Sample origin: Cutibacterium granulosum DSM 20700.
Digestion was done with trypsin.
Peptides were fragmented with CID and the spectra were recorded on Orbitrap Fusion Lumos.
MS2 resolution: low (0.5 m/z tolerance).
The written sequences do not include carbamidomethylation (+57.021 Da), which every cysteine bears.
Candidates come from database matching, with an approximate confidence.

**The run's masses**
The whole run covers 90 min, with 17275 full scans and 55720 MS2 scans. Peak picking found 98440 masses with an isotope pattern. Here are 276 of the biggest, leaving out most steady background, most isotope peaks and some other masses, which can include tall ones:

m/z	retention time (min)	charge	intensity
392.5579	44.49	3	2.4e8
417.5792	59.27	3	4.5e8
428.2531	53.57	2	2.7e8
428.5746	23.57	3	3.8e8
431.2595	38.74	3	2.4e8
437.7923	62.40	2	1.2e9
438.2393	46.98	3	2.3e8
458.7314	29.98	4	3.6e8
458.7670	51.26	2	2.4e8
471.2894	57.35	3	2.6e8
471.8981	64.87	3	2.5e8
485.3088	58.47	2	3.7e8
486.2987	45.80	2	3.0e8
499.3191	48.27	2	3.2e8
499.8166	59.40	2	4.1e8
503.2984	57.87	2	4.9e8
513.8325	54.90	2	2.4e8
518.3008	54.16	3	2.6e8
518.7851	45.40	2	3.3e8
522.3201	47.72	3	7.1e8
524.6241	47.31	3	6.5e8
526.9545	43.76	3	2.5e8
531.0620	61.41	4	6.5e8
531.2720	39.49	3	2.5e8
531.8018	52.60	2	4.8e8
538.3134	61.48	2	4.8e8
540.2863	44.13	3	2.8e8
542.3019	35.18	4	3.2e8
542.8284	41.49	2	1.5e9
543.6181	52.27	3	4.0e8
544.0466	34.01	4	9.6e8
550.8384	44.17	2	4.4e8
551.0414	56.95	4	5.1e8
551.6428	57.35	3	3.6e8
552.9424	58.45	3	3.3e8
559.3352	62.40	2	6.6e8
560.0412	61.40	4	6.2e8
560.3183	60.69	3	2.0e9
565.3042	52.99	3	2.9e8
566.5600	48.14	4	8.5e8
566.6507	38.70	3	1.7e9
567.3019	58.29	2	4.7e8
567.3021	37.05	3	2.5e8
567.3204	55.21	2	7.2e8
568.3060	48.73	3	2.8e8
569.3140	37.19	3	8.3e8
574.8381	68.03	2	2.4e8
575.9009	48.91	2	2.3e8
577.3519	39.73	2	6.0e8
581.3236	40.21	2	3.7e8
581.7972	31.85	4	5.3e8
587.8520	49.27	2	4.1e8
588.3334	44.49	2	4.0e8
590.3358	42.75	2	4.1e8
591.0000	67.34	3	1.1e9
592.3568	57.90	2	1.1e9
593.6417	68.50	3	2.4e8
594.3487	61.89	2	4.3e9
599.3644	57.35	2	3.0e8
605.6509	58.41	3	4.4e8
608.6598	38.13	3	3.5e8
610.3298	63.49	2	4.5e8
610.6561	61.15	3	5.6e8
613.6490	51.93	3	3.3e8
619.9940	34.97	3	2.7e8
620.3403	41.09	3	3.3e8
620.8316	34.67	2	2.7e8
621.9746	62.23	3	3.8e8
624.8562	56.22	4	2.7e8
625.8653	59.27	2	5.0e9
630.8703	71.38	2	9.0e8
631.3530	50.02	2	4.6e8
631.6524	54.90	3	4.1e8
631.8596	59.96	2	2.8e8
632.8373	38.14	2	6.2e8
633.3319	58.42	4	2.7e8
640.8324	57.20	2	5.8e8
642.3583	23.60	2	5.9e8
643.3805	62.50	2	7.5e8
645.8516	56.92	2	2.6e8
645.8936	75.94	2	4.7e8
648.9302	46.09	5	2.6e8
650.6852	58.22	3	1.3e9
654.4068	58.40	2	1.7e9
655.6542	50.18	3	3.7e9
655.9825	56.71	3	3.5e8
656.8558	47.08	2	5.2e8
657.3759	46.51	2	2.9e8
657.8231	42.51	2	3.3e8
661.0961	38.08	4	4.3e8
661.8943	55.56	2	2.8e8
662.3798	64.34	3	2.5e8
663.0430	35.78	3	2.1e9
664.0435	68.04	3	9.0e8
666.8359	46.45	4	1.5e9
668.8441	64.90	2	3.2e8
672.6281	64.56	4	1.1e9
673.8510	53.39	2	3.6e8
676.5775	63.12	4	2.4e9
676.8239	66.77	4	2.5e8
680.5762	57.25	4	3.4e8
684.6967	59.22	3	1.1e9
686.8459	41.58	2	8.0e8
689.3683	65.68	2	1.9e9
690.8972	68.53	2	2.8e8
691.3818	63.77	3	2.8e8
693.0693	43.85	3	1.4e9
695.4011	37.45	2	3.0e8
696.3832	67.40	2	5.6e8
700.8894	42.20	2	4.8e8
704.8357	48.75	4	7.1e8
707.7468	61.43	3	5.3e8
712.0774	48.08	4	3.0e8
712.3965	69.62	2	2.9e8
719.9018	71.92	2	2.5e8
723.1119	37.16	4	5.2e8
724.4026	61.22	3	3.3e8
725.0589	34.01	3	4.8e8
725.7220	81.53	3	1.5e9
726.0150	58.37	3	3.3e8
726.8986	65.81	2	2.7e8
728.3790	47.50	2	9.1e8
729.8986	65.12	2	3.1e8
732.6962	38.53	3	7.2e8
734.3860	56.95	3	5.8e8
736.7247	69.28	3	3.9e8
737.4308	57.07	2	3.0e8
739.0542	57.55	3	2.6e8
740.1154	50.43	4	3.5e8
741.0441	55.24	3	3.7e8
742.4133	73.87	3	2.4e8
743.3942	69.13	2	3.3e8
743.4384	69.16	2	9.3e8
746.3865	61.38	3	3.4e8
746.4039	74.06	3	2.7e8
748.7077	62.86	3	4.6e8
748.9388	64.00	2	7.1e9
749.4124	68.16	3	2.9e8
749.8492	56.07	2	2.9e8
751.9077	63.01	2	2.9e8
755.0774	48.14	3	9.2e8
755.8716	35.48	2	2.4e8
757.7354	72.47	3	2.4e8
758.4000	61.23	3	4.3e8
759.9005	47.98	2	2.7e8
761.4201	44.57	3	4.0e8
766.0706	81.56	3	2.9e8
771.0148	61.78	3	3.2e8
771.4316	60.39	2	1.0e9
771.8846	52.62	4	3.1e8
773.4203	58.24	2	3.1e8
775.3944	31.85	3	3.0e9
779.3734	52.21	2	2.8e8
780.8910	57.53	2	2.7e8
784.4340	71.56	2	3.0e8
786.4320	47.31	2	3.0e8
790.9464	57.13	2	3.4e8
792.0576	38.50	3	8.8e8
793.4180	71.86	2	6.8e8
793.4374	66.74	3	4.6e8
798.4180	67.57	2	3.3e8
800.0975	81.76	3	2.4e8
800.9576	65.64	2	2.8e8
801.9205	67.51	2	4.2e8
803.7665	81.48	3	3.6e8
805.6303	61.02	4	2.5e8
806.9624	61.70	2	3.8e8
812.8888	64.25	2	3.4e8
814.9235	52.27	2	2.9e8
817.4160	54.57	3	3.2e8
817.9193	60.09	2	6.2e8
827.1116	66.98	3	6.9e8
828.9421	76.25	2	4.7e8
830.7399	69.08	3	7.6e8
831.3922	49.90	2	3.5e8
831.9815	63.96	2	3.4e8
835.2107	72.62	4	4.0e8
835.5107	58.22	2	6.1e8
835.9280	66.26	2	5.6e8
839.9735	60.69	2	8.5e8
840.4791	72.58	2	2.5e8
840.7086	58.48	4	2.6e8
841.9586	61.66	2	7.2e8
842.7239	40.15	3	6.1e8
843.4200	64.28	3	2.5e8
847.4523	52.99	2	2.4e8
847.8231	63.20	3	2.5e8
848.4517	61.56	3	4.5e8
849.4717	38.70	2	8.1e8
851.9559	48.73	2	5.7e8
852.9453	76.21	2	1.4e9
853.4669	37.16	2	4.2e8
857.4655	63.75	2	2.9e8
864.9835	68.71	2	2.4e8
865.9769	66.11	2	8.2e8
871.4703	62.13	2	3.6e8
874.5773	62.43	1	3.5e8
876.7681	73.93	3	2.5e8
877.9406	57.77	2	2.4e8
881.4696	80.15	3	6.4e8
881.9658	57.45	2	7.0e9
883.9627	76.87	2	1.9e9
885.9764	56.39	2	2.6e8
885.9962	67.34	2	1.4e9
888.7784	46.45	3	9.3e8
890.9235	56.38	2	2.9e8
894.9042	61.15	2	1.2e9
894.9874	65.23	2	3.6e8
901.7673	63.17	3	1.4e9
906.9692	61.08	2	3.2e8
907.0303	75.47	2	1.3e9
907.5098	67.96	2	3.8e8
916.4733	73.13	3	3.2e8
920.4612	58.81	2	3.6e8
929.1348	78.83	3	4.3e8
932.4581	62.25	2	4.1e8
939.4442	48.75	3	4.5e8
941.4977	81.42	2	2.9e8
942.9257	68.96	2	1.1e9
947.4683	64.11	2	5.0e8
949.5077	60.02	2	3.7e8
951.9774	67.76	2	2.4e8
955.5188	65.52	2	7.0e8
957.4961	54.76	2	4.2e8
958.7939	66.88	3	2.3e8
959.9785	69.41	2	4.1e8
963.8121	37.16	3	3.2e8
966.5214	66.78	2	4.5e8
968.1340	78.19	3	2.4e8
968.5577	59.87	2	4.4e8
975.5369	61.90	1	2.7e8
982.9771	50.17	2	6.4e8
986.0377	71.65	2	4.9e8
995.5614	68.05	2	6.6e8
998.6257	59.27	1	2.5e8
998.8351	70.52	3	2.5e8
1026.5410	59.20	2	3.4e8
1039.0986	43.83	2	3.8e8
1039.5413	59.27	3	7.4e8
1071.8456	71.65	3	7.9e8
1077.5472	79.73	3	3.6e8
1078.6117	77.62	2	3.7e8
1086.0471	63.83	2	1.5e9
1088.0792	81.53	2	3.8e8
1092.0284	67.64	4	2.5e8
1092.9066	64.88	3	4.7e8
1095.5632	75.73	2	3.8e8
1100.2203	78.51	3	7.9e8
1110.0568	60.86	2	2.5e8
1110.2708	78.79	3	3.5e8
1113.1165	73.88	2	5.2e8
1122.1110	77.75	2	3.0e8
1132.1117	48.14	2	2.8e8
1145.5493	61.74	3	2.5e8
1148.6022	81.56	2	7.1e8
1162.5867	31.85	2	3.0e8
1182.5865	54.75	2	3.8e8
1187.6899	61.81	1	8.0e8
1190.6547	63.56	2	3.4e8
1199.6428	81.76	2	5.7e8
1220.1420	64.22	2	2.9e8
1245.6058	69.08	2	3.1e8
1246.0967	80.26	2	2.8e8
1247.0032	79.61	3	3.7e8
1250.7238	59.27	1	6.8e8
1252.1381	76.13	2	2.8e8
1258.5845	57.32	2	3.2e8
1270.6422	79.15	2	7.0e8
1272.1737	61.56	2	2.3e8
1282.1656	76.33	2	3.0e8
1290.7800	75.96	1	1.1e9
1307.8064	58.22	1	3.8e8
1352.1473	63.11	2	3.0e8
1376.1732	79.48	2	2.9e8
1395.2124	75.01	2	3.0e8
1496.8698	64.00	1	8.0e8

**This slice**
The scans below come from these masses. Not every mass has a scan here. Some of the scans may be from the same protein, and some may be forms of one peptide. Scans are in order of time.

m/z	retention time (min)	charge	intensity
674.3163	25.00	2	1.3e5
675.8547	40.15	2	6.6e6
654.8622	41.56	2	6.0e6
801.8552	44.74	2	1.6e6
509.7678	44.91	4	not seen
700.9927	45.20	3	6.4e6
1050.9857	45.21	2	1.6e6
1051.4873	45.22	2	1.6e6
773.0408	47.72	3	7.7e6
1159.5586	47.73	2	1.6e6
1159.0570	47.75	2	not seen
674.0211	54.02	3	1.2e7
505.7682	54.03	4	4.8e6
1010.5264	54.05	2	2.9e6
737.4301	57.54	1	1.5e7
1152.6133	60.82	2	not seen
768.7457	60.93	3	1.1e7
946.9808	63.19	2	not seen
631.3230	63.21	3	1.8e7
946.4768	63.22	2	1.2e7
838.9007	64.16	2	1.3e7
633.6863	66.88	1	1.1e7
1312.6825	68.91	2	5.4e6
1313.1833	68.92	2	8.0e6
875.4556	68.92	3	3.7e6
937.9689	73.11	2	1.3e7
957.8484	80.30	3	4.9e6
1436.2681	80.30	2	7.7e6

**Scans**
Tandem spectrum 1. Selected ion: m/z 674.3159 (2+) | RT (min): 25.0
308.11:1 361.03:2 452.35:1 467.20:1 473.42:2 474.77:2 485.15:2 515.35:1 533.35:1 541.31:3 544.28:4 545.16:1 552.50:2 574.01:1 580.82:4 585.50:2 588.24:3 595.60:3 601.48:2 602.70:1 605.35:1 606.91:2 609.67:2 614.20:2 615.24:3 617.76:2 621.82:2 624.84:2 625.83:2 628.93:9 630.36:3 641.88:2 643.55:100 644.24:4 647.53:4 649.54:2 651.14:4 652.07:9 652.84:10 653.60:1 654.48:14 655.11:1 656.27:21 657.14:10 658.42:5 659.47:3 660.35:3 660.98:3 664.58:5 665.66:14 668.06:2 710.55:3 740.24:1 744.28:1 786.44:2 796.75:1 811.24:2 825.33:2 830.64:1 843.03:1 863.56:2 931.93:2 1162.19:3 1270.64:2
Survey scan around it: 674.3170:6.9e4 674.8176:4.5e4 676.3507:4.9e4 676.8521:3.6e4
Peptide candidates: no peptide assigned

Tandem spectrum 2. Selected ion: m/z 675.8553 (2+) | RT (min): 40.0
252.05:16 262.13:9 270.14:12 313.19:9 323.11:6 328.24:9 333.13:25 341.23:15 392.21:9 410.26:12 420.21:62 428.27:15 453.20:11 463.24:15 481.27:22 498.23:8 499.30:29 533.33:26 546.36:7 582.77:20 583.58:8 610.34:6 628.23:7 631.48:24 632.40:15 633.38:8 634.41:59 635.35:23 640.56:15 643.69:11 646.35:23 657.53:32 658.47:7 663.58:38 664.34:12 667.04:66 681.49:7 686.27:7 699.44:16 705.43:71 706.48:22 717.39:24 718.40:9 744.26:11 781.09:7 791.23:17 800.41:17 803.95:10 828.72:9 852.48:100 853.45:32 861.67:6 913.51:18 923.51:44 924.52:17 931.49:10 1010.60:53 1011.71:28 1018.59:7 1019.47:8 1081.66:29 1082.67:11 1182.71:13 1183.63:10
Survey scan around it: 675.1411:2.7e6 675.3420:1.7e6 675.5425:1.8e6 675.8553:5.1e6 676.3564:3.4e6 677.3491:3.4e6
Peptide candidates:
* APTASAFATISASR (99%)
Peak annotations:
  262.13 y2
  270.14 b3
  313.19 a4
  323.11 b4-H2O
  333.13 y3
  341.23 b4
  410.26 b5-H2O
  420.21 y4
  428.27 b5
  481.27 b6-H2O
  499.30 b6
  533.33 y5
  628.23 b7-H2O
  634.41 y6
  635.35 y6 isotope
  640.56 y13++
  646.35 b7
  667.04 parent-H2O++
  699.44 b8-H2O
  705.43 y7
  706.48 y7 isotope
  717.39 b8
  718.40 b8 isotope
  800.41 b9-H2O
  852.48 y8
  853.45 y8 isotope
  913.51 b10-H2O
  923.51 y9
  924.52 y9 isotope
  931.49 b10
  1010.60 y10
  1011.71 y10 isotope
  1018.59 b11
  1081.66 y11
  1082.67 y11 isotope
  1182.71 y12
  1183.63 y12 isotope

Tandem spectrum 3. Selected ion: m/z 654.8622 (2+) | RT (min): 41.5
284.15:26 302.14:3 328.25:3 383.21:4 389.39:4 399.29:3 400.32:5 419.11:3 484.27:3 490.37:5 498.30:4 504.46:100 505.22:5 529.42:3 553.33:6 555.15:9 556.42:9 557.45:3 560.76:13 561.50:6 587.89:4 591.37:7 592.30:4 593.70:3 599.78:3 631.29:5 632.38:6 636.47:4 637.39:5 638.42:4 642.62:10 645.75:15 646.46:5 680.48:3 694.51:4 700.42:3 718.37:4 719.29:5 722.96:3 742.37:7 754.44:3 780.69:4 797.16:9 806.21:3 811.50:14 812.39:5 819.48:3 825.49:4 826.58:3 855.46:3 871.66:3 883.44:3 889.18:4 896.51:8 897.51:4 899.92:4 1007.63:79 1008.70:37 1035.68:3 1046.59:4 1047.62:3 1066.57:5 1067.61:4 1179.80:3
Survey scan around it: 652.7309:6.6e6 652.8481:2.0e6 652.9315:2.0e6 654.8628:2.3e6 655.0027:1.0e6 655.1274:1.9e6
Peptide candidates:
* STIPVGYTTTLR (99%)
Peak annotations:
  284.15 b3-H2O
  302.14 b3
  389.39 y3
  399.29 b4
  490.37 y4
  498.30 b5
  504.46 y9++
  560.76 y10++
  591.37 y5
  592.30 y5 isotope
  645.75 parent-H2O++
  700.42 b7-H2O
  718.37 b7
  754.44 y6
  811.50 y7
  812.39 y7 isotope
  819.48 b8
  1007.63 y9
  1008.70 y9 isotope

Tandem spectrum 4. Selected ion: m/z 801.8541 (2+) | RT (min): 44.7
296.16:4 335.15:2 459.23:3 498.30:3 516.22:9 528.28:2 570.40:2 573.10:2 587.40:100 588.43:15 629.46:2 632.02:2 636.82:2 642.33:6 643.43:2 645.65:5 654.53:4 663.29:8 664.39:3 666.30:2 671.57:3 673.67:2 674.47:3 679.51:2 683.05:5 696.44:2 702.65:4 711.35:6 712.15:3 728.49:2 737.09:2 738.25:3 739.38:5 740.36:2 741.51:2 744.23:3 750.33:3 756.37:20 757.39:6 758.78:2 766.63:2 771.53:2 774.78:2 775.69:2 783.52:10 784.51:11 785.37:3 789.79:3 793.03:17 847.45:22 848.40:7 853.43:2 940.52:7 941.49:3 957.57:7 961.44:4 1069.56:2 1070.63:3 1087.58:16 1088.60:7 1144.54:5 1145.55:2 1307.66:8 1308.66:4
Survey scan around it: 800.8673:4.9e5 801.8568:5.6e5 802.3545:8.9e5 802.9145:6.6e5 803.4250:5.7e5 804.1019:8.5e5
Peptide candidates:
* IGGHYNNPSFGYGGY (99%)
Peak annotations:
  296.16 y3
  459.23 y4
  498.30 y5-H2O
  516.22 y5
  528.28 b5
  642.33 b6
  643.43 b6 isotope
  663.29 y6
  664.39 y6 isotope
  739.38 b7-NH3
  740.36 b7-NH3 isotope
  750.33 y7
  756.37 b7
  757.39 b7 isotope
  793.03 parent-H2O++
  847.45 y8
  848.40 y8 isotope
  853.43 b8
  940.52 b9
  941.49 b9 isotope
  961.44 y9
  1069.56 b10-H2O
  1070.63 b10-NH3
  1087.58 b10
  1088.60 b10 isotope
  1144.54 b11
  1145.55 b11 isotope
  1307.66 b12
  1308.66 b12 isotope

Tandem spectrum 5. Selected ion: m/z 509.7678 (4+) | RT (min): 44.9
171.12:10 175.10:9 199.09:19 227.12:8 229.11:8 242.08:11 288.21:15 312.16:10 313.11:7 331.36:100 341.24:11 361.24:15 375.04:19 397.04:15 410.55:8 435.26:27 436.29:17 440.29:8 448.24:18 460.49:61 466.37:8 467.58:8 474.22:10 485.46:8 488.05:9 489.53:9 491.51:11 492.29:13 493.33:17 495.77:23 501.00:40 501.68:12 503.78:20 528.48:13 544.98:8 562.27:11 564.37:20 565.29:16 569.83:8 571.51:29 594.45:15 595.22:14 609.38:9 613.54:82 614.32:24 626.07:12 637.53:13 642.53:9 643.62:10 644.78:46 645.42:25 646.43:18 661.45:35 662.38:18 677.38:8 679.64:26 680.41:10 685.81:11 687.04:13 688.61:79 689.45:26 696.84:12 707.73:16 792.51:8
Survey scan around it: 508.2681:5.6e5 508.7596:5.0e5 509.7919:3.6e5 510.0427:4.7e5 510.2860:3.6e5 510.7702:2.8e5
Peptide candidates:
* KQYPHM[Oxidation]QIVFSPEFLR (99%)
Peak annotations:
  175.10 y1
  288.21 y2
  331.36 y5++
  435.26 y3
  564.37 y4
  571.51 b9++
  644.78 b10++
  661.45 y5
  662.38 y5 isotope
  688.61 b11++
  792.51 b13-H2O++

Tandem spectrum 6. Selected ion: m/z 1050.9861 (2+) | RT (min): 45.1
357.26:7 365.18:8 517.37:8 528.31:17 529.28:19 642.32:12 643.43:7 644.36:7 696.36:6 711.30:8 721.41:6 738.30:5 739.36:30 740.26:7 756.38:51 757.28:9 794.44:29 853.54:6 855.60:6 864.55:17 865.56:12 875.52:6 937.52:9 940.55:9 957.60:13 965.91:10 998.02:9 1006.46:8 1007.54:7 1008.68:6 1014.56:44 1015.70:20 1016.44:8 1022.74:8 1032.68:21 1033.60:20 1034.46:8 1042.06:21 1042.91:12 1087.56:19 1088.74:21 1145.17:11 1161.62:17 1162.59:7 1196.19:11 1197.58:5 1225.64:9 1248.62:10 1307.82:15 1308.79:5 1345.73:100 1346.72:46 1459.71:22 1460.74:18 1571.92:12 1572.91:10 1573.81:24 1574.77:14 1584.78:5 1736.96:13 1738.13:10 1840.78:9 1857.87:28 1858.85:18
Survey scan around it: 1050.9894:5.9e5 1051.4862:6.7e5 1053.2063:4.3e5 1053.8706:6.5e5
Relative to scan 4, this peptide measures about 498.26 Da heavier. The peaks in common include scan 4's b5, b6, b7, b8, b9 and b10. Shifted by that mass: that scan's y3 to 794.44 (y7 here), y4 to 957.60 (y8 here), y5 to 1014.56 (y9 here), y6 to 1161.62 (y10 here), y7 to 1248.62 (y11 here).
Peptide candidates:
* IGGHYNNPSFGYGGYCLPK (99%)
Peak annotations:
  357.26 y3
  365.18 b4
  517.37 y4
  528.31 b5
  642.32 b6
  721.41 y13-H2O++
  738.30 b7-H2O
  739.36 b7-NH3
  740.26 b7-NH3 isotope
  756.38 b7
  757.28 b7 isotope
  794.44 y7
  853.54 b8
  937.52 y16++
  940.55 b9
  957.60 y8
  1014.56 y9
  1015.70 y9 isotope
  1042.06 parent-H2O++
  1087.56 b10
  1161.62 y10
  1162.59 y10 isotope
  1248.62 y11
  1345.73 y12
  1346.72 y12 isotope
  1459.71 y13
  1460.74 y13 isotope
  1573.81 y14
  1574.77 y14 isotope
  1584.78 b15
  1736.96 y15
  1738.13 y15 isotope
  1840.78 b17-NH3
  1857.87 b17
  1858.85 b17 isotope

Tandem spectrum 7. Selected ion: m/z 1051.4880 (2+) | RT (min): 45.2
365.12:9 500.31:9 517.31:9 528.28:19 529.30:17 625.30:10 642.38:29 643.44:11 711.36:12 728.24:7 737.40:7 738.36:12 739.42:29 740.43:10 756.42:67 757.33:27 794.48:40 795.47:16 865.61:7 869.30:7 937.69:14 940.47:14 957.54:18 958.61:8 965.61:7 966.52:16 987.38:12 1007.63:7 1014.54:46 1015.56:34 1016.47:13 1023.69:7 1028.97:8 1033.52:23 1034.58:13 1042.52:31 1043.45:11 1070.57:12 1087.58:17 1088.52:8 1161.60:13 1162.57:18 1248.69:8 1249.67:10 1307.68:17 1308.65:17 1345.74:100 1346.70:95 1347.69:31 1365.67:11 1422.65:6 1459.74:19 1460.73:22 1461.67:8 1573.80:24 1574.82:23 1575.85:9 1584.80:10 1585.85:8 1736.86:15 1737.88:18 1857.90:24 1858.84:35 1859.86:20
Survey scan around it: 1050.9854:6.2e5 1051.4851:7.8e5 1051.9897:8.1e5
Peptide candidates:
* IGGHYNNPSFGYGGYCLPK as its M+1 isotope (65%)
* IGGHYN[Deamidated]NPSFGYGGYCLPK (20%)
* IGGHYNN[Deamidated]PSFGYGGYCLPK (15%)
The 1 Da shift has two readings: isotope or deamidation.
Peak annotations under the best match:
  365.12 b4
  500.31 a5 or y4-NH3
  517.31 y4
  528.28 b5
  625.30 b6-NH3
  642.38 b6
  643.44 b6 isotope
  711.36 b14++
  737.40 y6
  738.36 b7-H2O
  739.42 b7-NH3
  740.43 b7-NH3 isotope
  756.42 b7
  757.33 b7 isotope
  794.48 y7
  795.47 y7 isotope
  869.30 y15++
  937.69 y16++
  940.47 b9
  957.54 y8
  958.61 y8 isotope
  1014.54 y9
  1015.56 y9 isotope
  1070.57 b10-NH3
  1087.58 b10
  1088.52 b10 isotope
  1161.60 y10
  1248.69 y11
  1307.68 b12
  1308.65 b12 isotope
  1345.74 y12
  1346.70 y12 isotope
  1459.74 y13
  1573.80 y14
  1574.82 y14 isotope
  1584.80 b15
  1585.85 b15 isotope
  1736.86 y15
  1737.88 y15 isotope
  1857.90 b17

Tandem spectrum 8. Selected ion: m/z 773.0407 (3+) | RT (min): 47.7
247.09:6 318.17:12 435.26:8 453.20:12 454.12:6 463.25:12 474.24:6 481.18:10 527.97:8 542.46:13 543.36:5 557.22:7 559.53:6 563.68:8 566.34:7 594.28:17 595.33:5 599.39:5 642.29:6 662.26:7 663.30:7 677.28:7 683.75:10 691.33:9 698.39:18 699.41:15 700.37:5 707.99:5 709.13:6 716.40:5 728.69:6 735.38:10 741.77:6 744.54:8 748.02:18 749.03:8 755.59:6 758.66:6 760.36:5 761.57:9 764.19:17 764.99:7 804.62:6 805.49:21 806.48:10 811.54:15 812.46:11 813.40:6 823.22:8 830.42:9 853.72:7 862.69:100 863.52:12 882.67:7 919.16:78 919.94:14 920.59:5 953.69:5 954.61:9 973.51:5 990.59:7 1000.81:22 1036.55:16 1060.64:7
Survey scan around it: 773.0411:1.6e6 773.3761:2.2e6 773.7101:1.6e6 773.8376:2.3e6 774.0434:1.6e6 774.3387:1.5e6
Peptide candidates:
* MDAYLNDGAQLASHPAPGVYAR (99%)
Peak annotations:
  247.09 b2
  318.17 b3
  453.20 a4
  463.25 b4-H2O
  481.18 b4
  563.68 y11++
  594.28 b5
  595.33 b5 isotope
  662.26 y6
  683.75 y13++
  691.33 b6-NH3 or y20+++
  716.40 y7-NH3
  735.38 b14-H2O++
  744.54 b14++
  748.02 y15++
  805.49 y16++
  823.22 b7
  830.42 y8
  862.69 y17++
  919.16 y18++
  1000.81 y19++

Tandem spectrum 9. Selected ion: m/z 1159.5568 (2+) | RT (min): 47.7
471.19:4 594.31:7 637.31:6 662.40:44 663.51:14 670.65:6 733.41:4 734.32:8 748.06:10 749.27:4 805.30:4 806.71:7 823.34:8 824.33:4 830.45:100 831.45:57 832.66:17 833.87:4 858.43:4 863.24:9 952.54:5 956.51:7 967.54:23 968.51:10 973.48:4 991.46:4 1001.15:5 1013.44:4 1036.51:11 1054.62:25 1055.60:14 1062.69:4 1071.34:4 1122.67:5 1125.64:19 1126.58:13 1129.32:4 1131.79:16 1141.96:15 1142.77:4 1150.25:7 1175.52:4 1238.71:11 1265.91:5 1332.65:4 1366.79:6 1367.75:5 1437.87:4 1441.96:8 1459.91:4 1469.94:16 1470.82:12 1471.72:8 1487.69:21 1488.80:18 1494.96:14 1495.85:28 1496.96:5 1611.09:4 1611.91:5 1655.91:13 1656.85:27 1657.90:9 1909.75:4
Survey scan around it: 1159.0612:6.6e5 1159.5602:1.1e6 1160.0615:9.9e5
Compared with scan 8, the neutral mass is about 1.00 Da heavier. Recurring here: that scan's b5, y6, y8, y15++ and y19++.
Peptide candidates:
* MDAYLN[Deamidated]DGAQLASHPAPGVYAR (65%)
* MDAYLNDGAQLASHPAPGVYAR as its M+1 isotope (15%)
* MDAYLNDGAQ[Deamidated]LASHPAPGVYAR (10%)
Peak annotations under the best match:
  594.31 b5
  662.40 y6
  663.51 y6 isotope
  733.41 y7
  748.06 y15++
  824.33 b7
  830.45 y8
  831.45 y8 isotope
  863.24 y17++ or b8-H2O
  952.54 b9
  967.54 y9
  968.51 y9 isotope
  1001.15 y19++
  1036.51 y20++ or y10-H2O
  1054.62 y10
  1055.60 y10 isotope
  1125.64 y11
  1126.58 y11 isotope
  1175.52 b11-H2O
  1238.71 y12
  1366.79 y13
  1367.75 y13 isotope
  1437.87 y14
  1494.96 y15
  1656.85 b16
  1657.90 b16 isotope

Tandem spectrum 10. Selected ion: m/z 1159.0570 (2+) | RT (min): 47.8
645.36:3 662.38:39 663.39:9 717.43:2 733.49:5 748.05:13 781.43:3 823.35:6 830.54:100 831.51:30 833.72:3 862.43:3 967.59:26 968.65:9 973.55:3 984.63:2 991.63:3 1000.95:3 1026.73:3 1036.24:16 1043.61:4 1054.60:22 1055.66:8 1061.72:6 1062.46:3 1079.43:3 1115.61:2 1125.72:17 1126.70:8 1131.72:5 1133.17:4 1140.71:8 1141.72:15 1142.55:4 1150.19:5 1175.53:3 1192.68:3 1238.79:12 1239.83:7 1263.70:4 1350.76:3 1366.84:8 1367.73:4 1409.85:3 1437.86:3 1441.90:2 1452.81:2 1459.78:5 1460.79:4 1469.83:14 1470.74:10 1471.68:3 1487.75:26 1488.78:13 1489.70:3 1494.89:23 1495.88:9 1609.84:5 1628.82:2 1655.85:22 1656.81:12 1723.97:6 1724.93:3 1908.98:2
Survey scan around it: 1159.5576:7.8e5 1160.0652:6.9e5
Same neutral mass as scan 8, in a different charge state and at about the same time. Recurring here: scan 8's b7, y6, y8 and y15++.
Peptide candidates:
* MDAYLNDGAQLASHPAPGVYAR (99%)
Peak annotations:
  645.36 y6-NH3
  662.38 y6
  663.39 y6 isotope
  733.49 y7
  748.05 y15++
  823.35 b7
  830.54 y8
  831.51 y8 isotope
  862.43 b8-H2O
  967.59 y9
  968.65 y9 isotope
  991.63 y19-H2O++
  1036.24 y20++
  1054.60 y10
  1055.66 y10 isotope
  1062.46 b10-NH3
  1079.43 b10
  1125.72 y11
  1126.70 y11 isotope
  1150.19 parent-H2O++
  1175.53 b11-NH3
  1192.68 b11
  1238.79 y12
  1239.83 y12 isotope
  1263.70 b12
  1350.76 b13
  1366.84 y13
  1367.73 y13 isotope
  1437.86 y14
  1459.78 a14
  1469.83 b14-H2O
  1487.75 b14
  1488.78 b14 isotope
  1494.89 y15
  1495.88 y15 isotope
  1609.84 y16
  1655.85 b16
  1656.81 b16 isotope
  1723.97 y17
  1908.98 b19

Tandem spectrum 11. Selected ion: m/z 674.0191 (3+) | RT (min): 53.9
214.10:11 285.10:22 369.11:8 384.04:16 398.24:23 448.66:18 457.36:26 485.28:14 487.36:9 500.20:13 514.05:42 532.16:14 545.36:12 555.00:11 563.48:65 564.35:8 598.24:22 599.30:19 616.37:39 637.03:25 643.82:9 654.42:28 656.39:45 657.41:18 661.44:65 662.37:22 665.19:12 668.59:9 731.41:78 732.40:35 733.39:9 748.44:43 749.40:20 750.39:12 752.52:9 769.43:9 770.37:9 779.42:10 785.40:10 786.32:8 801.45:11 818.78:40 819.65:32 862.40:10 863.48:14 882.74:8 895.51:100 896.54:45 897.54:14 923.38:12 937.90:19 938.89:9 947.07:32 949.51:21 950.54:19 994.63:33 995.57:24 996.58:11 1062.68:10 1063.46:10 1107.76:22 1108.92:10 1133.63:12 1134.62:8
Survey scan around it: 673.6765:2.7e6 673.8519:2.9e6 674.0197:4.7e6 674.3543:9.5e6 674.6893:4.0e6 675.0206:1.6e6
Relative to scan 5, the neutral mass is about 16.01 Da lighter. Recurring here: scan 5's y5. Moved by the same mass, divided by the ion's charge: scan 5's b9++ to 563.48, b10++ to 637.03.
Peptide candidates:
* KQYPHMQIVFSPEFLR (99%)
Peak annotations:
  457.36 b7++
  514.05 b8++
  563.48 b9++
  616.37 b15+++
  637.03 b10++
  654.42 b5
  661.44 y5
  662.37 y5 isotope
  731.41 y6-NH3
  732.40 y6-NH3 isotope
  748.44 y6
  749.40 y6 isotope
  752.52 y12++
  785.40 b6
  882.74 y14++
  895.51 y7
  896.54 y7 isotope
  994.63 y8
  995.57 y8 isotope
  1107.76 y9
  1108.92 y9 isotope

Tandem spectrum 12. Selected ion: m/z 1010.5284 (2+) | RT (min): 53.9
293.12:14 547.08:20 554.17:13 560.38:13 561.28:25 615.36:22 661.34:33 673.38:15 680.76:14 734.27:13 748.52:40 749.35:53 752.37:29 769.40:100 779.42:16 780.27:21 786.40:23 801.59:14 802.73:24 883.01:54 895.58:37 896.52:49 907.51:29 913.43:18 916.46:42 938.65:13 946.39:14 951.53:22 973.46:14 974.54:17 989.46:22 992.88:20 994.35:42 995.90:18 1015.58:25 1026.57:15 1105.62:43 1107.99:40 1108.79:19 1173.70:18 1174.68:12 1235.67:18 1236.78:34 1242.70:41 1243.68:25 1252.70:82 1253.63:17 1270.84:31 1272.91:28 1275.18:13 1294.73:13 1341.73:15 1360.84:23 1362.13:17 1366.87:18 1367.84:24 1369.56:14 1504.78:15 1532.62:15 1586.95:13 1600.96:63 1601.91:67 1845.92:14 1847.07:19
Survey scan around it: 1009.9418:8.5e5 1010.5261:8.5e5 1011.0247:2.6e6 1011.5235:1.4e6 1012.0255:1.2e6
The same neutral mass as scan 11, in a different charge state and at about the same time. Shared peaks include scan 11's y5, y6, y7, y8 and y9.
Peptide candidates:
* KQYPHMQIVFSPEFLR (99%)
Peak annotations:
  661.34 y5
  748.52 y6
  895.58 y7
  896.52 b7-NH3
  913.43 b7
  994.35 y8
  1026.57 b8
  1107.99 y9
  1108.79 y9 isotope
  1235.67 y10
  1272.91 b10
  1341.73 b11-H2O
  1366.87 y11
  1600.96 y13
  1601.91 y13 isotope
  1845.92 b15
  1847.07 b15 isotope

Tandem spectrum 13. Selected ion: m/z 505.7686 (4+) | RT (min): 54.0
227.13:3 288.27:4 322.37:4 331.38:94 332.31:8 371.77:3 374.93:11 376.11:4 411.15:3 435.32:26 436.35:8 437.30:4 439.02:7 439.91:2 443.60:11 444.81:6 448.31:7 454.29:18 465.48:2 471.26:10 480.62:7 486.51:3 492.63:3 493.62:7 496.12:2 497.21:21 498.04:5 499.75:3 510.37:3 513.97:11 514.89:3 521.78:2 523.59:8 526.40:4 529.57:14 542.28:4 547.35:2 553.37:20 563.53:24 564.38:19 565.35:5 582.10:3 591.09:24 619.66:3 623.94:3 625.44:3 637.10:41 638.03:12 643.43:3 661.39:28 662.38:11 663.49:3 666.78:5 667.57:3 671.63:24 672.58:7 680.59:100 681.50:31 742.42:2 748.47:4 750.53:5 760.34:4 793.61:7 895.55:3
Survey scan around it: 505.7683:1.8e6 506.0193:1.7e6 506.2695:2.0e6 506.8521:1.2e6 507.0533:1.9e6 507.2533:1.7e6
Same neutral mass as scan 11, at another charge and at about the same time. The peaks in common include that scan's b8++, b9++, b10++, y5 and y6.
Peptide candidates:
* KQYPHMQIVFSPEFLR (90%)
Peak annotations:
  288.27 y2
  331.38 y5++
  374.93 y6++
  435.32 y3
  436.35 y3 isotope
  454.29 b11+++
  513.97 b8++
  529.57 b13+++
  563.53 b9++
  637.10 b10++
  643.43 y5-H2O
  661.39 y5
  662.38 y5 isotope
  671.63 b11-H2O++
  680.59 b11++
  748.47 y6
  793.61 b13++

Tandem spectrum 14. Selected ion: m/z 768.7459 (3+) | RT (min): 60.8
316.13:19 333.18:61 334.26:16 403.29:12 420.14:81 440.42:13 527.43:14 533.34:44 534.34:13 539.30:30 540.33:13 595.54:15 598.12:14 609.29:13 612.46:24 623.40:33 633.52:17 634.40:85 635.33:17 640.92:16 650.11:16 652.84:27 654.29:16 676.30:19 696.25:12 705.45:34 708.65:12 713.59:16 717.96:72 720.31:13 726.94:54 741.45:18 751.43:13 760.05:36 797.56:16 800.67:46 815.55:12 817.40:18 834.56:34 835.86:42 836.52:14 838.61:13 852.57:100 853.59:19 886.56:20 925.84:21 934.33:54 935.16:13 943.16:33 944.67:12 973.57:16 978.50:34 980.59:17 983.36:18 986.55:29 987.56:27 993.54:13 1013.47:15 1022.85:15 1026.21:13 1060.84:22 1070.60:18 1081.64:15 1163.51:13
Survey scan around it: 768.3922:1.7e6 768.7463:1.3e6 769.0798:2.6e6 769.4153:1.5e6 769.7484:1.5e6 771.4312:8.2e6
Compared with scan 2, this peptide measures about 953.52 Da heavier. Recurring here: scan 2's y3, y4, y5, y6, y7, y8 and y11.
Peptide candidates:
* GGIIDAGELKAPTASAFATISASR (90%)
Peak annotations:
  333.18 y3
  420.14 y4
  527.43 b6
  533.34 y5
  534.34 y5 isotope
  612.46 b13++
  634.40 y6
  635.33 y6 isotope
  705.45 y7
  717.96 b16-H2O++
  726.94 b16++
  800.67 b17++
  835.86 b18++
  852.57 y8
  853.59 y8 isotope
  886.56 b19++
  943.16 b20++
  986.55 b21++
  993.54 y10-NH3
  1081.64 y11

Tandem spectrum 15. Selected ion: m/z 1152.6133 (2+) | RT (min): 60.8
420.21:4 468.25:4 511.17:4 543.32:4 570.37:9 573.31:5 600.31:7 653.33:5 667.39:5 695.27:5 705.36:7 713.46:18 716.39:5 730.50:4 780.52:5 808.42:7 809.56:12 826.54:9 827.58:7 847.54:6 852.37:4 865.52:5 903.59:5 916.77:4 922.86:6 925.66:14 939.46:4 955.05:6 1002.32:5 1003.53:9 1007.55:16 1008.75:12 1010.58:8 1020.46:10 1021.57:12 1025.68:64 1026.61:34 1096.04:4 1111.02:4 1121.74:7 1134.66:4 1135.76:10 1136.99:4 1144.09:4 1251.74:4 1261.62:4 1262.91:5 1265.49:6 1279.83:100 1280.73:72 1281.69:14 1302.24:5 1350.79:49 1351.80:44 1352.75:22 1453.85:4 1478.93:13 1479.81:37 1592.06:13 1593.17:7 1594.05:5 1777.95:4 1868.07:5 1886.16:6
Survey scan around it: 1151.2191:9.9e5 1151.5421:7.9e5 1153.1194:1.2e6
Compared with scan 2, the neutral mass is about 953.52 Da heavier. The peaks in common include scan 2's y4, y7 and y10.
Peptide candidates:
* GGIIDAGELKAPTASAFATISASR (90%)
Peak annotations:
  420.21 y4
  705.36 y7
  713.46 b8
  808.42 b9-H2O
  809.56 b9-NH3
  826.54 b9
  1007.55 b11-H2O
  1008.75 b11-H2O isotope
  1010.58 y10
  1025.68 b11
  1026.61 b11 isotope
  1279.83 y13
  1280.73 y13 isotope
  1350.79 y14
  1351.80 y14 isotope
  1478.93 y15
  1592.06 y16
  1593.17 y16 isotope
  1777.95 y18
  1868.07 b20-NH3

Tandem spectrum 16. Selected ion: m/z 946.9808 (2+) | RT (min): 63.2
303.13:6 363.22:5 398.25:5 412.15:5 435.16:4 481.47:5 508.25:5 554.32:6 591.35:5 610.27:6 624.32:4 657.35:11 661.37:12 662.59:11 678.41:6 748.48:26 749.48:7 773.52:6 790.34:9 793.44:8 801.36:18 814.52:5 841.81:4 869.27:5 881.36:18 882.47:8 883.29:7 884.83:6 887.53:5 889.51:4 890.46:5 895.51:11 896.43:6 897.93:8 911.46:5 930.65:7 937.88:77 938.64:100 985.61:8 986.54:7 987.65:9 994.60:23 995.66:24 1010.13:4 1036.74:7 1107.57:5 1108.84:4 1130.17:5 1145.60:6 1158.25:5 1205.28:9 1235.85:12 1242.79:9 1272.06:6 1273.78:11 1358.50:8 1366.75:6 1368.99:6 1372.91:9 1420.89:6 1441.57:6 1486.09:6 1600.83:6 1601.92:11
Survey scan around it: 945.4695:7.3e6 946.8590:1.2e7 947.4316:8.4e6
Peptide candidates:
* QYPHMQIVFSPEFLR as its M+1 isotope (99%)
Peak annotations:
  508.25 b4-H2O
  554.32 y9++
  657.35 b5
  661.37 y5
  748.48 y6
  749.48 y6 isotope
  801.36 y13++
  881.36 b7-NH3
  895.51 y7
  896.43 y7 isotope
  937.88 parent-H2O++
  994.60 y8
  1235.85 y10
  1366.75 y11
  1600.83 y13

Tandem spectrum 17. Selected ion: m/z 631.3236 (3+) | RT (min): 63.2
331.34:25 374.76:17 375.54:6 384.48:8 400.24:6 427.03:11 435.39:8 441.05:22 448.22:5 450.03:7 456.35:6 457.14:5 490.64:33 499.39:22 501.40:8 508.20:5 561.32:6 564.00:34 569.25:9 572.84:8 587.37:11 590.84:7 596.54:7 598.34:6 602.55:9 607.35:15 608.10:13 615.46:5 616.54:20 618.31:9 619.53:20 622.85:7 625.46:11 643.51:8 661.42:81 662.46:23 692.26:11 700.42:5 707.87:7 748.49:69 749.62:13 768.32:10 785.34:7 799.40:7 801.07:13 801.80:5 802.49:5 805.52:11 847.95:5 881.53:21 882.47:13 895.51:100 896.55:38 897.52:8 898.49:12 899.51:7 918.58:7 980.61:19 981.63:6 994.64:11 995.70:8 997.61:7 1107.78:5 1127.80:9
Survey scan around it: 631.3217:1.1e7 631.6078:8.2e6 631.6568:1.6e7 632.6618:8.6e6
Against scan 11, this peptide measures about 128.09 Da lighter. Recurring here: scan 11's y5, y6, y7, y8 and y9. Shifted by that mass, divided by the ion's charge: that scan's b9++ to 499.39 (b8++ here), b10++ to 572.84 (b9++ here).
Peptide candidates:
* QYPHMQIVFSPEFLR (99%)
Peak annotations:
  331.34 y5++
  374.76 y6++
  435.39 y3
  448.22 y7++
  499.39 b8++
  508.20 b4-H2O
  564.00 b9-H2O++
  572.84 b9++
  607.35 b10-H2O++
  616.54 b10++
  618.31 y10++
  625.46 parent-H2O+++
  643.51 y5-H2O
  661.42 y5
  662.46 y5 isotope
  748.49 y6
  749.62 y6 isotope
  768.32 b6-NH3
  785.34 b6
  801.07 y13++
  895.51 y7
  896.55 y7 isotope
  898.49 b7
  899.51 b7 isotope
  994.64 y8
  995.70 y8 isotope
  997.61 b8
  1107.78 y9

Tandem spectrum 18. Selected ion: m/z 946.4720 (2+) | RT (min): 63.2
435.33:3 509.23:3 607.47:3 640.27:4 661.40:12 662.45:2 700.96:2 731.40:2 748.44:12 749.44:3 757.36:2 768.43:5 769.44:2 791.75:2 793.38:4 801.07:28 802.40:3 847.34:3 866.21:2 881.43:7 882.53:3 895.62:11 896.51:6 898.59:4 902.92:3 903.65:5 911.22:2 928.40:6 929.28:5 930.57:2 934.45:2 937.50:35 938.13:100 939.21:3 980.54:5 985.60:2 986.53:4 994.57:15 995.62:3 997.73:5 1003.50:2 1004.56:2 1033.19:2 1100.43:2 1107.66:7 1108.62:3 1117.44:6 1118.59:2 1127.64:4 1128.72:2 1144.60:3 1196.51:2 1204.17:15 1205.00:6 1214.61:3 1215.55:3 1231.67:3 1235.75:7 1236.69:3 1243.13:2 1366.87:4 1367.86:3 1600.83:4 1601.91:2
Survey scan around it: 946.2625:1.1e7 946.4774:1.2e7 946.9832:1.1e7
Same neutral mass as scan 17, at another charge and at about the same time. Shared peaks include scan 17's b7, y3, y5, y6, y7, y8, y9 and y13++.
Peptide candidates:
* QYPHMQIVFSPEFLR (90%)
Peak annotations:
  435.33 y3
  509.23 b4-NH3
  640.27 b5-NH3
  661.40 y5
  662.45 y5 isotope
  731.40 y6-NH3
  748.44 y6
  749.44 y6 isotope
  757.36 a6
  768.43 b6-NH3
  769.44 b6-NH3 isotope
  801.07 y13++
  881.43 b7-NH3
  895.62 y7
  896.51 y7 isotope
  898.59 b7
  937.50 parent-H2O++
  980.54 b8-NH3
  994.57 y8
  995.62 y8 isotope
  1107.66 y9
  1108.62 y9 isotope
  1127.64 b9-NH3
  1128.72 b9-NH3 isotope
  1144.60 b9
  1214.61 b10-NH3
  1231.67 b10
  1235.75 y10
  1236.69 y10 isotope
  1366.87 y11
  1367.86 y11 isotope
  1600.83 y13
  1601.91 y13 isotope

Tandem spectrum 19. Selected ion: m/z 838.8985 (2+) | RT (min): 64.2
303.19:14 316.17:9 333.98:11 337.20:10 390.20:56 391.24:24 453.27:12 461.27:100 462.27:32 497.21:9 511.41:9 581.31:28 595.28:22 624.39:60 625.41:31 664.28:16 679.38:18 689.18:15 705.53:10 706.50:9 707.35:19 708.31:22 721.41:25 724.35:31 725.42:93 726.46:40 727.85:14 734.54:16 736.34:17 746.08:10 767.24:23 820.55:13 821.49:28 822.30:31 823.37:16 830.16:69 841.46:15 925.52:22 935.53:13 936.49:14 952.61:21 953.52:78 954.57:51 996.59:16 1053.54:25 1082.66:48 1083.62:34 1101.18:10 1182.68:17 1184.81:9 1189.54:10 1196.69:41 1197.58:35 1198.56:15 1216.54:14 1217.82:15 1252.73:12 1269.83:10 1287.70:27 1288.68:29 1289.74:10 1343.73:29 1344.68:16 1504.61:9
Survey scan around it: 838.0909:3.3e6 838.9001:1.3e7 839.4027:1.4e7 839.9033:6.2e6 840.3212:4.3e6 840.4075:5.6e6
Peptide candidates:
* VSFFNELDTYASQR (99%)
Peak annotations:
  303.19 y2
  316.17 b3-H2O
  390.20 y3
  453.27 a4
  461.27 y4
  462.27 y4 isotope
  595.28 b5
  624.39 y5
  625.41 y5 isotope
  707.35 b6-NH3
  708.31 y6-NH3
  724.35 b6
  725.42 y6
  726.46 y6 isotope
  746.08 y12++
  830.16 parent-H2O++
  935.53 y8-H2O or b8-NH3
  936.49 y8-NH3
  952.61 b8
  953.52 y8
  954.57 y8 isotope
  1053.54 b9
  1082.66 y9
  1083.62 y9 isotope
  1196.69 y10
  1197.58 y10 isotope
  1216.54 b10
  1287.70 b11
  1343.73 y11
  1344.68 y11 isotope

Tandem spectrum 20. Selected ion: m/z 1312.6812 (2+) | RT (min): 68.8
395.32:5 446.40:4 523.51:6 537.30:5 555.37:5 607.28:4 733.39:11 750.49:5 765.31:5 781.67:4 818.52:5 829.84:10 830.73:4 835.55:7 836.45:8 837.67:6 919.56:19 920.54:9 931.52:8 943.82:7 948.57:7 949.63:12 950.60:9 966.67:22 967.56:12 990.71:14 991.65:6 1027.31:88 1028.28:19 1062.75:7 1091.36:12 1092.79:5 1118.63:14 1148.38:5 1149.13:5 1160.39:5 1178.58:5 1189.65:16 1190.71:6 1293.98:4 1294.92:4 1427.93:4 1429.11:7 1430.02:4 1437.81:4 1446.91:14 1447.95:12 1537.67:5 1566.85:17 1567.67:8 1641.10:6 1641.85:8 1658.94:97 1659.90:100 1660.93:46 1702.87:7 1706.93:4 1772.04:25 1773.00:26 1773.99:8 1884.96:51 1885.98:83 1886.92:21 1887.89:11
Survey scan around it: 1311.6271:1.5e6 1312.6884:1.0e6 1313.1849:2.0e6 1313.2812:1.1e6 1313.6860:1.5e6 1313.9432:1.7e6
Peptide candidates:
* SNEIGAPALLPDGTVAQASVSEALASR (99%)
Peak annotations:
  446.40 y4
  555.37 b6-NH3
  733.39 y7
  781.67 y16++
  829.84 y17++
  835.55 b9-H2O
  836.45 b9-NH3
  919.56 y9
  920.54 y9 isotope
  948.57 b10-H2O
  949.63 b10-NH3
  950.60 b10-NH3 isotope
  966.67 b10
  967.56 b10 isotope
  990.71 y10
  991.65 y10 isotope
  1027.31 y21++
  1062.75 y22++
  1091.36 y23++
  1118.63 y11
  1178.58 b12
  1189.65 y12
  1190.71 y12 isotope
  1446.91 y15
  1447.95 y15 isotope
  1641.10 y17-H2O
  1641.85 y17-NH3
  1658.94 y17
  1659.90 y17 isotope
  1772.04 y18
  1773.00 y18 isotope
  1884.96 y19

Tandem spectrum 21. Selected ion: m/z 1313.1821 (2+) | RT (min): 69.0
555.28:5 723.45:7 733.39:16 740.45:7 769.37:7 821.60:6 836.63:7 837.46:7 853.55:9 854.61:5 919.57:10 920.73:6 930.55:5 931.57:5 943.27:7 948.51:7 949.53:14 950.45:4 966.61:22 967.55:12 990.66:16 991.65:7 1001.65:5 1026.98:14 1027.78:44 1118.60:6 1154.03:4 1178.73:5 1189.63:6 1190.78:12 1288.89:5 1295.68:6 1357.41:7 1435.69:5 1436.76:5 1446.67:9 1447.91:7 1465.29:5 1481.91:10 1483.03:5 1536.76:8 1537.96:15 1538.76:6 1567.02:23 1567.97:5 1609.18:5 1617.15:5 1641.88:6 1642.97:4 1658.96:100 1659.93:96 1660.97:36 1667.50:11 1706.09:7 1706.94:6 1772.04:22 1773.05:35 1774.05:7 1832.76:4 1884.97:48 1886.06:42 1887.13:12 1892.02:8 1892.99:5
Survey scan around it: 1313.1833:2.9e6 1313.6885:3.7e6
Peptide candidates:
* SNEIGAPALLPDGTVAQASVSEALASR as its M+1 isotope (85%)
* none of these (15%)
Peak annotations:
  555.28 b6-NH3
  723.45 b8-NH3
  733.39 y7
  740.45 b8
  836.63 b9-NH3
  853.55 b9
  854.61 b9 isotope
  919.57 y9
  920.73 y9 isotope
  943.27 y19++
  948.51 b10-H2O
  949.53 b10-NH3
  950.45 b10-NH3 isotope
  966.61 b10
  967.55 b10 isotope
  990.66 y10
  991.65 y10 isotope
  1026.98 y21++
  1118.60 y11
  1178.73 b12
  1189.63 y12
  1288.89 y13
  1435.69 b15
  1436.76 b15 isotope
  1446.67 y15
  1641.88 y17-NH3
  1642.97 y17-NH3 isotope
  1658.96 y17
  1659.93 y17 isotope
  1706.09 b18
  1706.94 b18 isotope
  1772.04 y18
  1884.97 y19
  1886.06 y19 isotope
  1892.02 b20
  1892.99 b20 isotope

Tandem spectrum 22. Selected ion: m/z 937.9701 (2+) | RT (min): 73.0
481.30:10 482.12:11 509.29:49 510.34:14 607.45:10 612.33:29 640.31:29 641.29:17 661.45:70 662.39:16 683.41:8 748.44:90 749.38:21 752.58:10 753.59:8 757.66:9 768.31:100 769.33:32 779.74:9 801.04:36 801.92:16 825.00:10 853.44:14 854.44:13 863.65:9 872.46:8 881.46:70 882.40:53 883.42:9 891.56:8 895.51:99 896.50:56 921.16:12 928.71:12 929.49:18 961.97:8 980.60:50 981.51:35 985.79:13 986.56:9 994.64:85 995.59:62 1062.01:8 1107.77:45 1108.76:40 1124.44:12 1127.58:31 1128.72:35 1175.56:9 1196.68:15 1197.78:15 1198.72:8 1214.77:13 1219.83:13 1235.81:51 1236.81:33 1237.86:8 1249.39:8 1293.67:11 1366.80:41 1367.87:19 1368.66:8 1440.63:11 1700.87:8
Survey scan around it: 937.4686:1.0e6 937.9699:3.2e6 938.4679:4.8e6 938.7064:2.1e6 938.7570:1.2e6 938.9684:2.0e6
Compared with scan 18, this peptide measures about 17.00 Da lighter. Recurring here: that scan's y5, y6, y7, y8, y9, y10, y11 and y13++. Shifted by that mass: that scan's b7 to 881.46, b9 to 1127.58, b10 to 1214.77.
Peptide candidates:
* [Gln->pyro-Glu]-QYPHMQIVFSPEFLR (99%)
Peak annotations:
  481.30 a4
  509.29 b4
  510.34 b4 isotope
  612.33 a5
  640.31 b5
  661.45 y5
  662.39 y5 isotope
  748.44 y6
  749.38 y6 isotope
  752.58 y12++
  768.31 b6
  769.33 b6 isotope
  801.04 y13++
  853.44 a7
  881.46 b7
  895.51 y7
  896.50 y7 isotope
  980.60 b8
  981.51 b8 isotope
  994.64 y8
  995.59 y8 isotope
  1107.77 y9
  1108.76 y9 isotope
  1127.58 b9
  1196.68 b10-H2O
  1214.77 b10
  1235.81 y10
  1236.81 y10 isotope
  1293.67 b11-H2O
  1366.80 y11
  1367.87 y11 isotope
  1440.63 b12
  1700.87 b14

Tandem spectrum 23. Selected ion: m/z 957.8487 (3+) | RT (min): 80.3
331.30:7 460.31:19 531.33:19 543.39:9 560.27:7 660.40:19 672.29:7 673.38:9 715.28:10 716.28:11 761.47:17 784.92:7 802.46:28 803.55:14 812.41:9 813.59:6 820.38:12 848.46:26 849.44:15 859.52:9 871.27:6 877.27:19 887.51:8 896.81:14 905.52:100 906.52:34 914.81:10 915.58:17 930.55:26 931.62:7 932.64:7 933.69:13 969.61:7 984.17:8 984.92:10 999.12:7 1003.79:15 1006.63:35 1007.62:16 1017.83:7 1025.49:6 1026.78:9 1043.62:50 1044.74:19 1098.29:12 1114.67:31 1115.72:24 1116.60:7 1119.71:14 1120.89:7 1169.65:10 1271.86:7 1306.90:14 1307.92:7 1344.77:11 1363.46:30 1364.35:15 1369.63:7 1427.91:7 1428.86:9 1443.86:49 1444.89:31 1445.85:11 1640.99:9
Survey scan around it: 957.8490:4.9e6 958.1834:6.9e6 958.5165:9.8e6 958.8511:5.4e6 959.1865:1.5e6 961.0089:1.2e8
Peptide candidates:
* FADLLLEGALADDVPVLLTGSTEAEAIK (99%)
Peak annotations:
  331.30 y3
  460.31 y4
  531.33 y5
  660.40 y6
  673.38 b6
  715.28 y14++
  761.47 y7
  802.46 b7
  803.55 b7 isotope
  820.38 b16++
  848.46 y8
  849.44 y8 isotope
  859.52 b8
  877.27 b17++
  887.51 y9-H2O
  905.52 y9
  906.52 y9 isotope
  930.55 b9
  931.62 b9 isotope
  933.69 b18++
  984.17 b19++
  1003.79 b20-H2O++
  1006.63 y10
  1007.62 y10 isotope
  1026.78 y21-H2O++
  1043.62 b10
  1044.74 b10 isotope
  1114.67 b11
  1115.72 b11 isotope
  1119.71 y11
  1120.89 y11 isotope
  1306.90 b26++
  1344.77 b13
  1363.46 b27++
  1428.86 y14
  1443.86 b14
  1444.89 b14 isotope

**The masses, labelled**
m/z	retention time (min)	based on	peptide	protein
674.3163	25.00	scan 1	unknown	-
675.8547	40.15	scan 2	APTASAFATISASR	NADH-quinone oxidoreductase subunit J (A0A9X5R1J7)
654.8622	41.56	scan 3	STIPVGYTTTLR	UDP-glucose 6-dehydrogenase (U1F8A5)
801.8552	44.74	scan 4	IGGHYNNPSFGYGGY	UDP-glucose 6-dehydrogenase (U1F8A5)
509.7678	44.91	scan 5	KQYPHM[Oxidation]QIVFSPEFLR	UDP-glucose 6-dehydrogenase (U1F8A5)
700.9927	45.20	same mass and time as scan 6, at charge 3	IGGHYNNPSFGYGGYCLPK	UDP-glucose 6-dehydrogenase (U1F8A5)
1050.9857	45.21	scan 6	IGGHYNNPSFGYGGYCLPK	UDP-glucose 6-dehydrogenase (U1F8A5)
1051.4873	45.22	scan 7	IGGHYNNPSFGYGGYCLPK as its M+1 isotope (uncertain)	UDP-glucose 6-dehydrogenase (U1F8A5)
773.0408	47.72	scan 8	MDAYLNDGAQLASHPAPGVYAR	NADH-quinone oxidoreductase subunit J (A0A9X5R1J7)
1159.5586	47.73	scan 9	MDAYLN[Deamidated]DGAQLASHPAPGVYAR (modification uncertain)	NADH-quinone oxidoreductase subunit J (A0A9X5R1J7)
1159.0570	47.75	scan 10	MDAYLNDGAQLASHPAPGVYAR	NADH-quinone oxidoreductase subunit J (A0A9X5R1J7)
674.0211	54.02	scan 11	KQYPHMQIVFSPEFLR	UDP-glucose 6-dehydrogenase (U1F8A5)
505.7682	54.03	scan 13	KQYPHMQIVFSPEFLR	UDP-glucose 6-dehydrogenase (U1F8A5)
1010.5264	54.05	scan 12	KQYPHMQIVFSPEFLR	UDP-glucose 6-dehydrogenase (U1F8A5)
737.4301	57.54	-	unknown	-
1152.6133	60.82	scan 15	GGIIDAGELKAPTASAFATISASR	NADH-quinone oxidoreductase subunit J (A0A9X5R1J7)
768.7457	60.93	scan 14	GGIIDAGELKAPTASAFATISASR	NADH-quinone oxidoreductase subunit J (A0A9X5R1J7)
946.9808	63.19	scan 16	QYPHMQIVFSPEFLR as its M+1 isotope	UDP-glucose 6-dehydrogenase (U1F8A5)
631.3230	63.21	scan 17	QYPHMQIVFSPEFLR	UDP-glucose 6-dehydrogenase (U1F8A5)
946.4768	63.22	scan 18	QYPHMQIVFSPEFLR	UDP-glucose 6-dehydrogenase (U1F8A5)
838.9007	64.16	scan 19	VSFFNELDTYASQR	UDP-glucose 6-dehydrogenase (U1F8A5)
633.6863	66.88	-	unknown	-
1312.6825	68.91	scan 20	SNEIGAPALLPDGTVAQASVSEALASR	NADH-quinone oxidoreductase subunit J (A0A9X5R1J7)
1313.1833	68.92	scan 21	SNEIGAPALLPDGTVAQASVSEALASR as its M+1 isotope	NADH-quinone oxidoreductase subunit J (A0A9X5R1J7)
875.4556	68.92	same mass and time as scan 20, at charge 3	SNEIGAPALLPDGTVAQASVSEALASR	NADH-quinone oxidoreductase subunit J (A0A9X5R1J7)
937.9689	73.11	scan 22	[Gln->pyro-Glu]-QYPHMQIVFSPEFLR	UDP-glucose 6-dehydrogenase (U1F8A5)
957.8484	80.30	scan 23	FADLLLEGALADDVPVLLTGSTEAEAIK	UDP-glucose 6-dehydrogenase (U1F8A5)
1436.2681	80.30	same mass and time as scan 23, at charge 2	FADLLLEGALADDVPVLLTGSTEAEAIK	UDP-glucose 6-dehydrogenase (U1F8A5)

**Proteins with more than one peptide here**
- Scans 2, 8, 9, 10, 14, 15, 20 and 21: 4 peptides of NADH-quinone oxidoreductase subunit J (L860_00955, A0A9X5R1J7). These scans cover residues 203-275 of its 283 residues.
- Scans 3, 4, 5, 6, 7, 11, 12, 13, 16, 17, 18, 19, 22 and 23: 7 peptides of UDP-glucose 6-dehydrogenase (H641_07752, U1F8A5). These scans cover residues 117-144, 170-197, 208-221 and 238-256 of its 388 residues.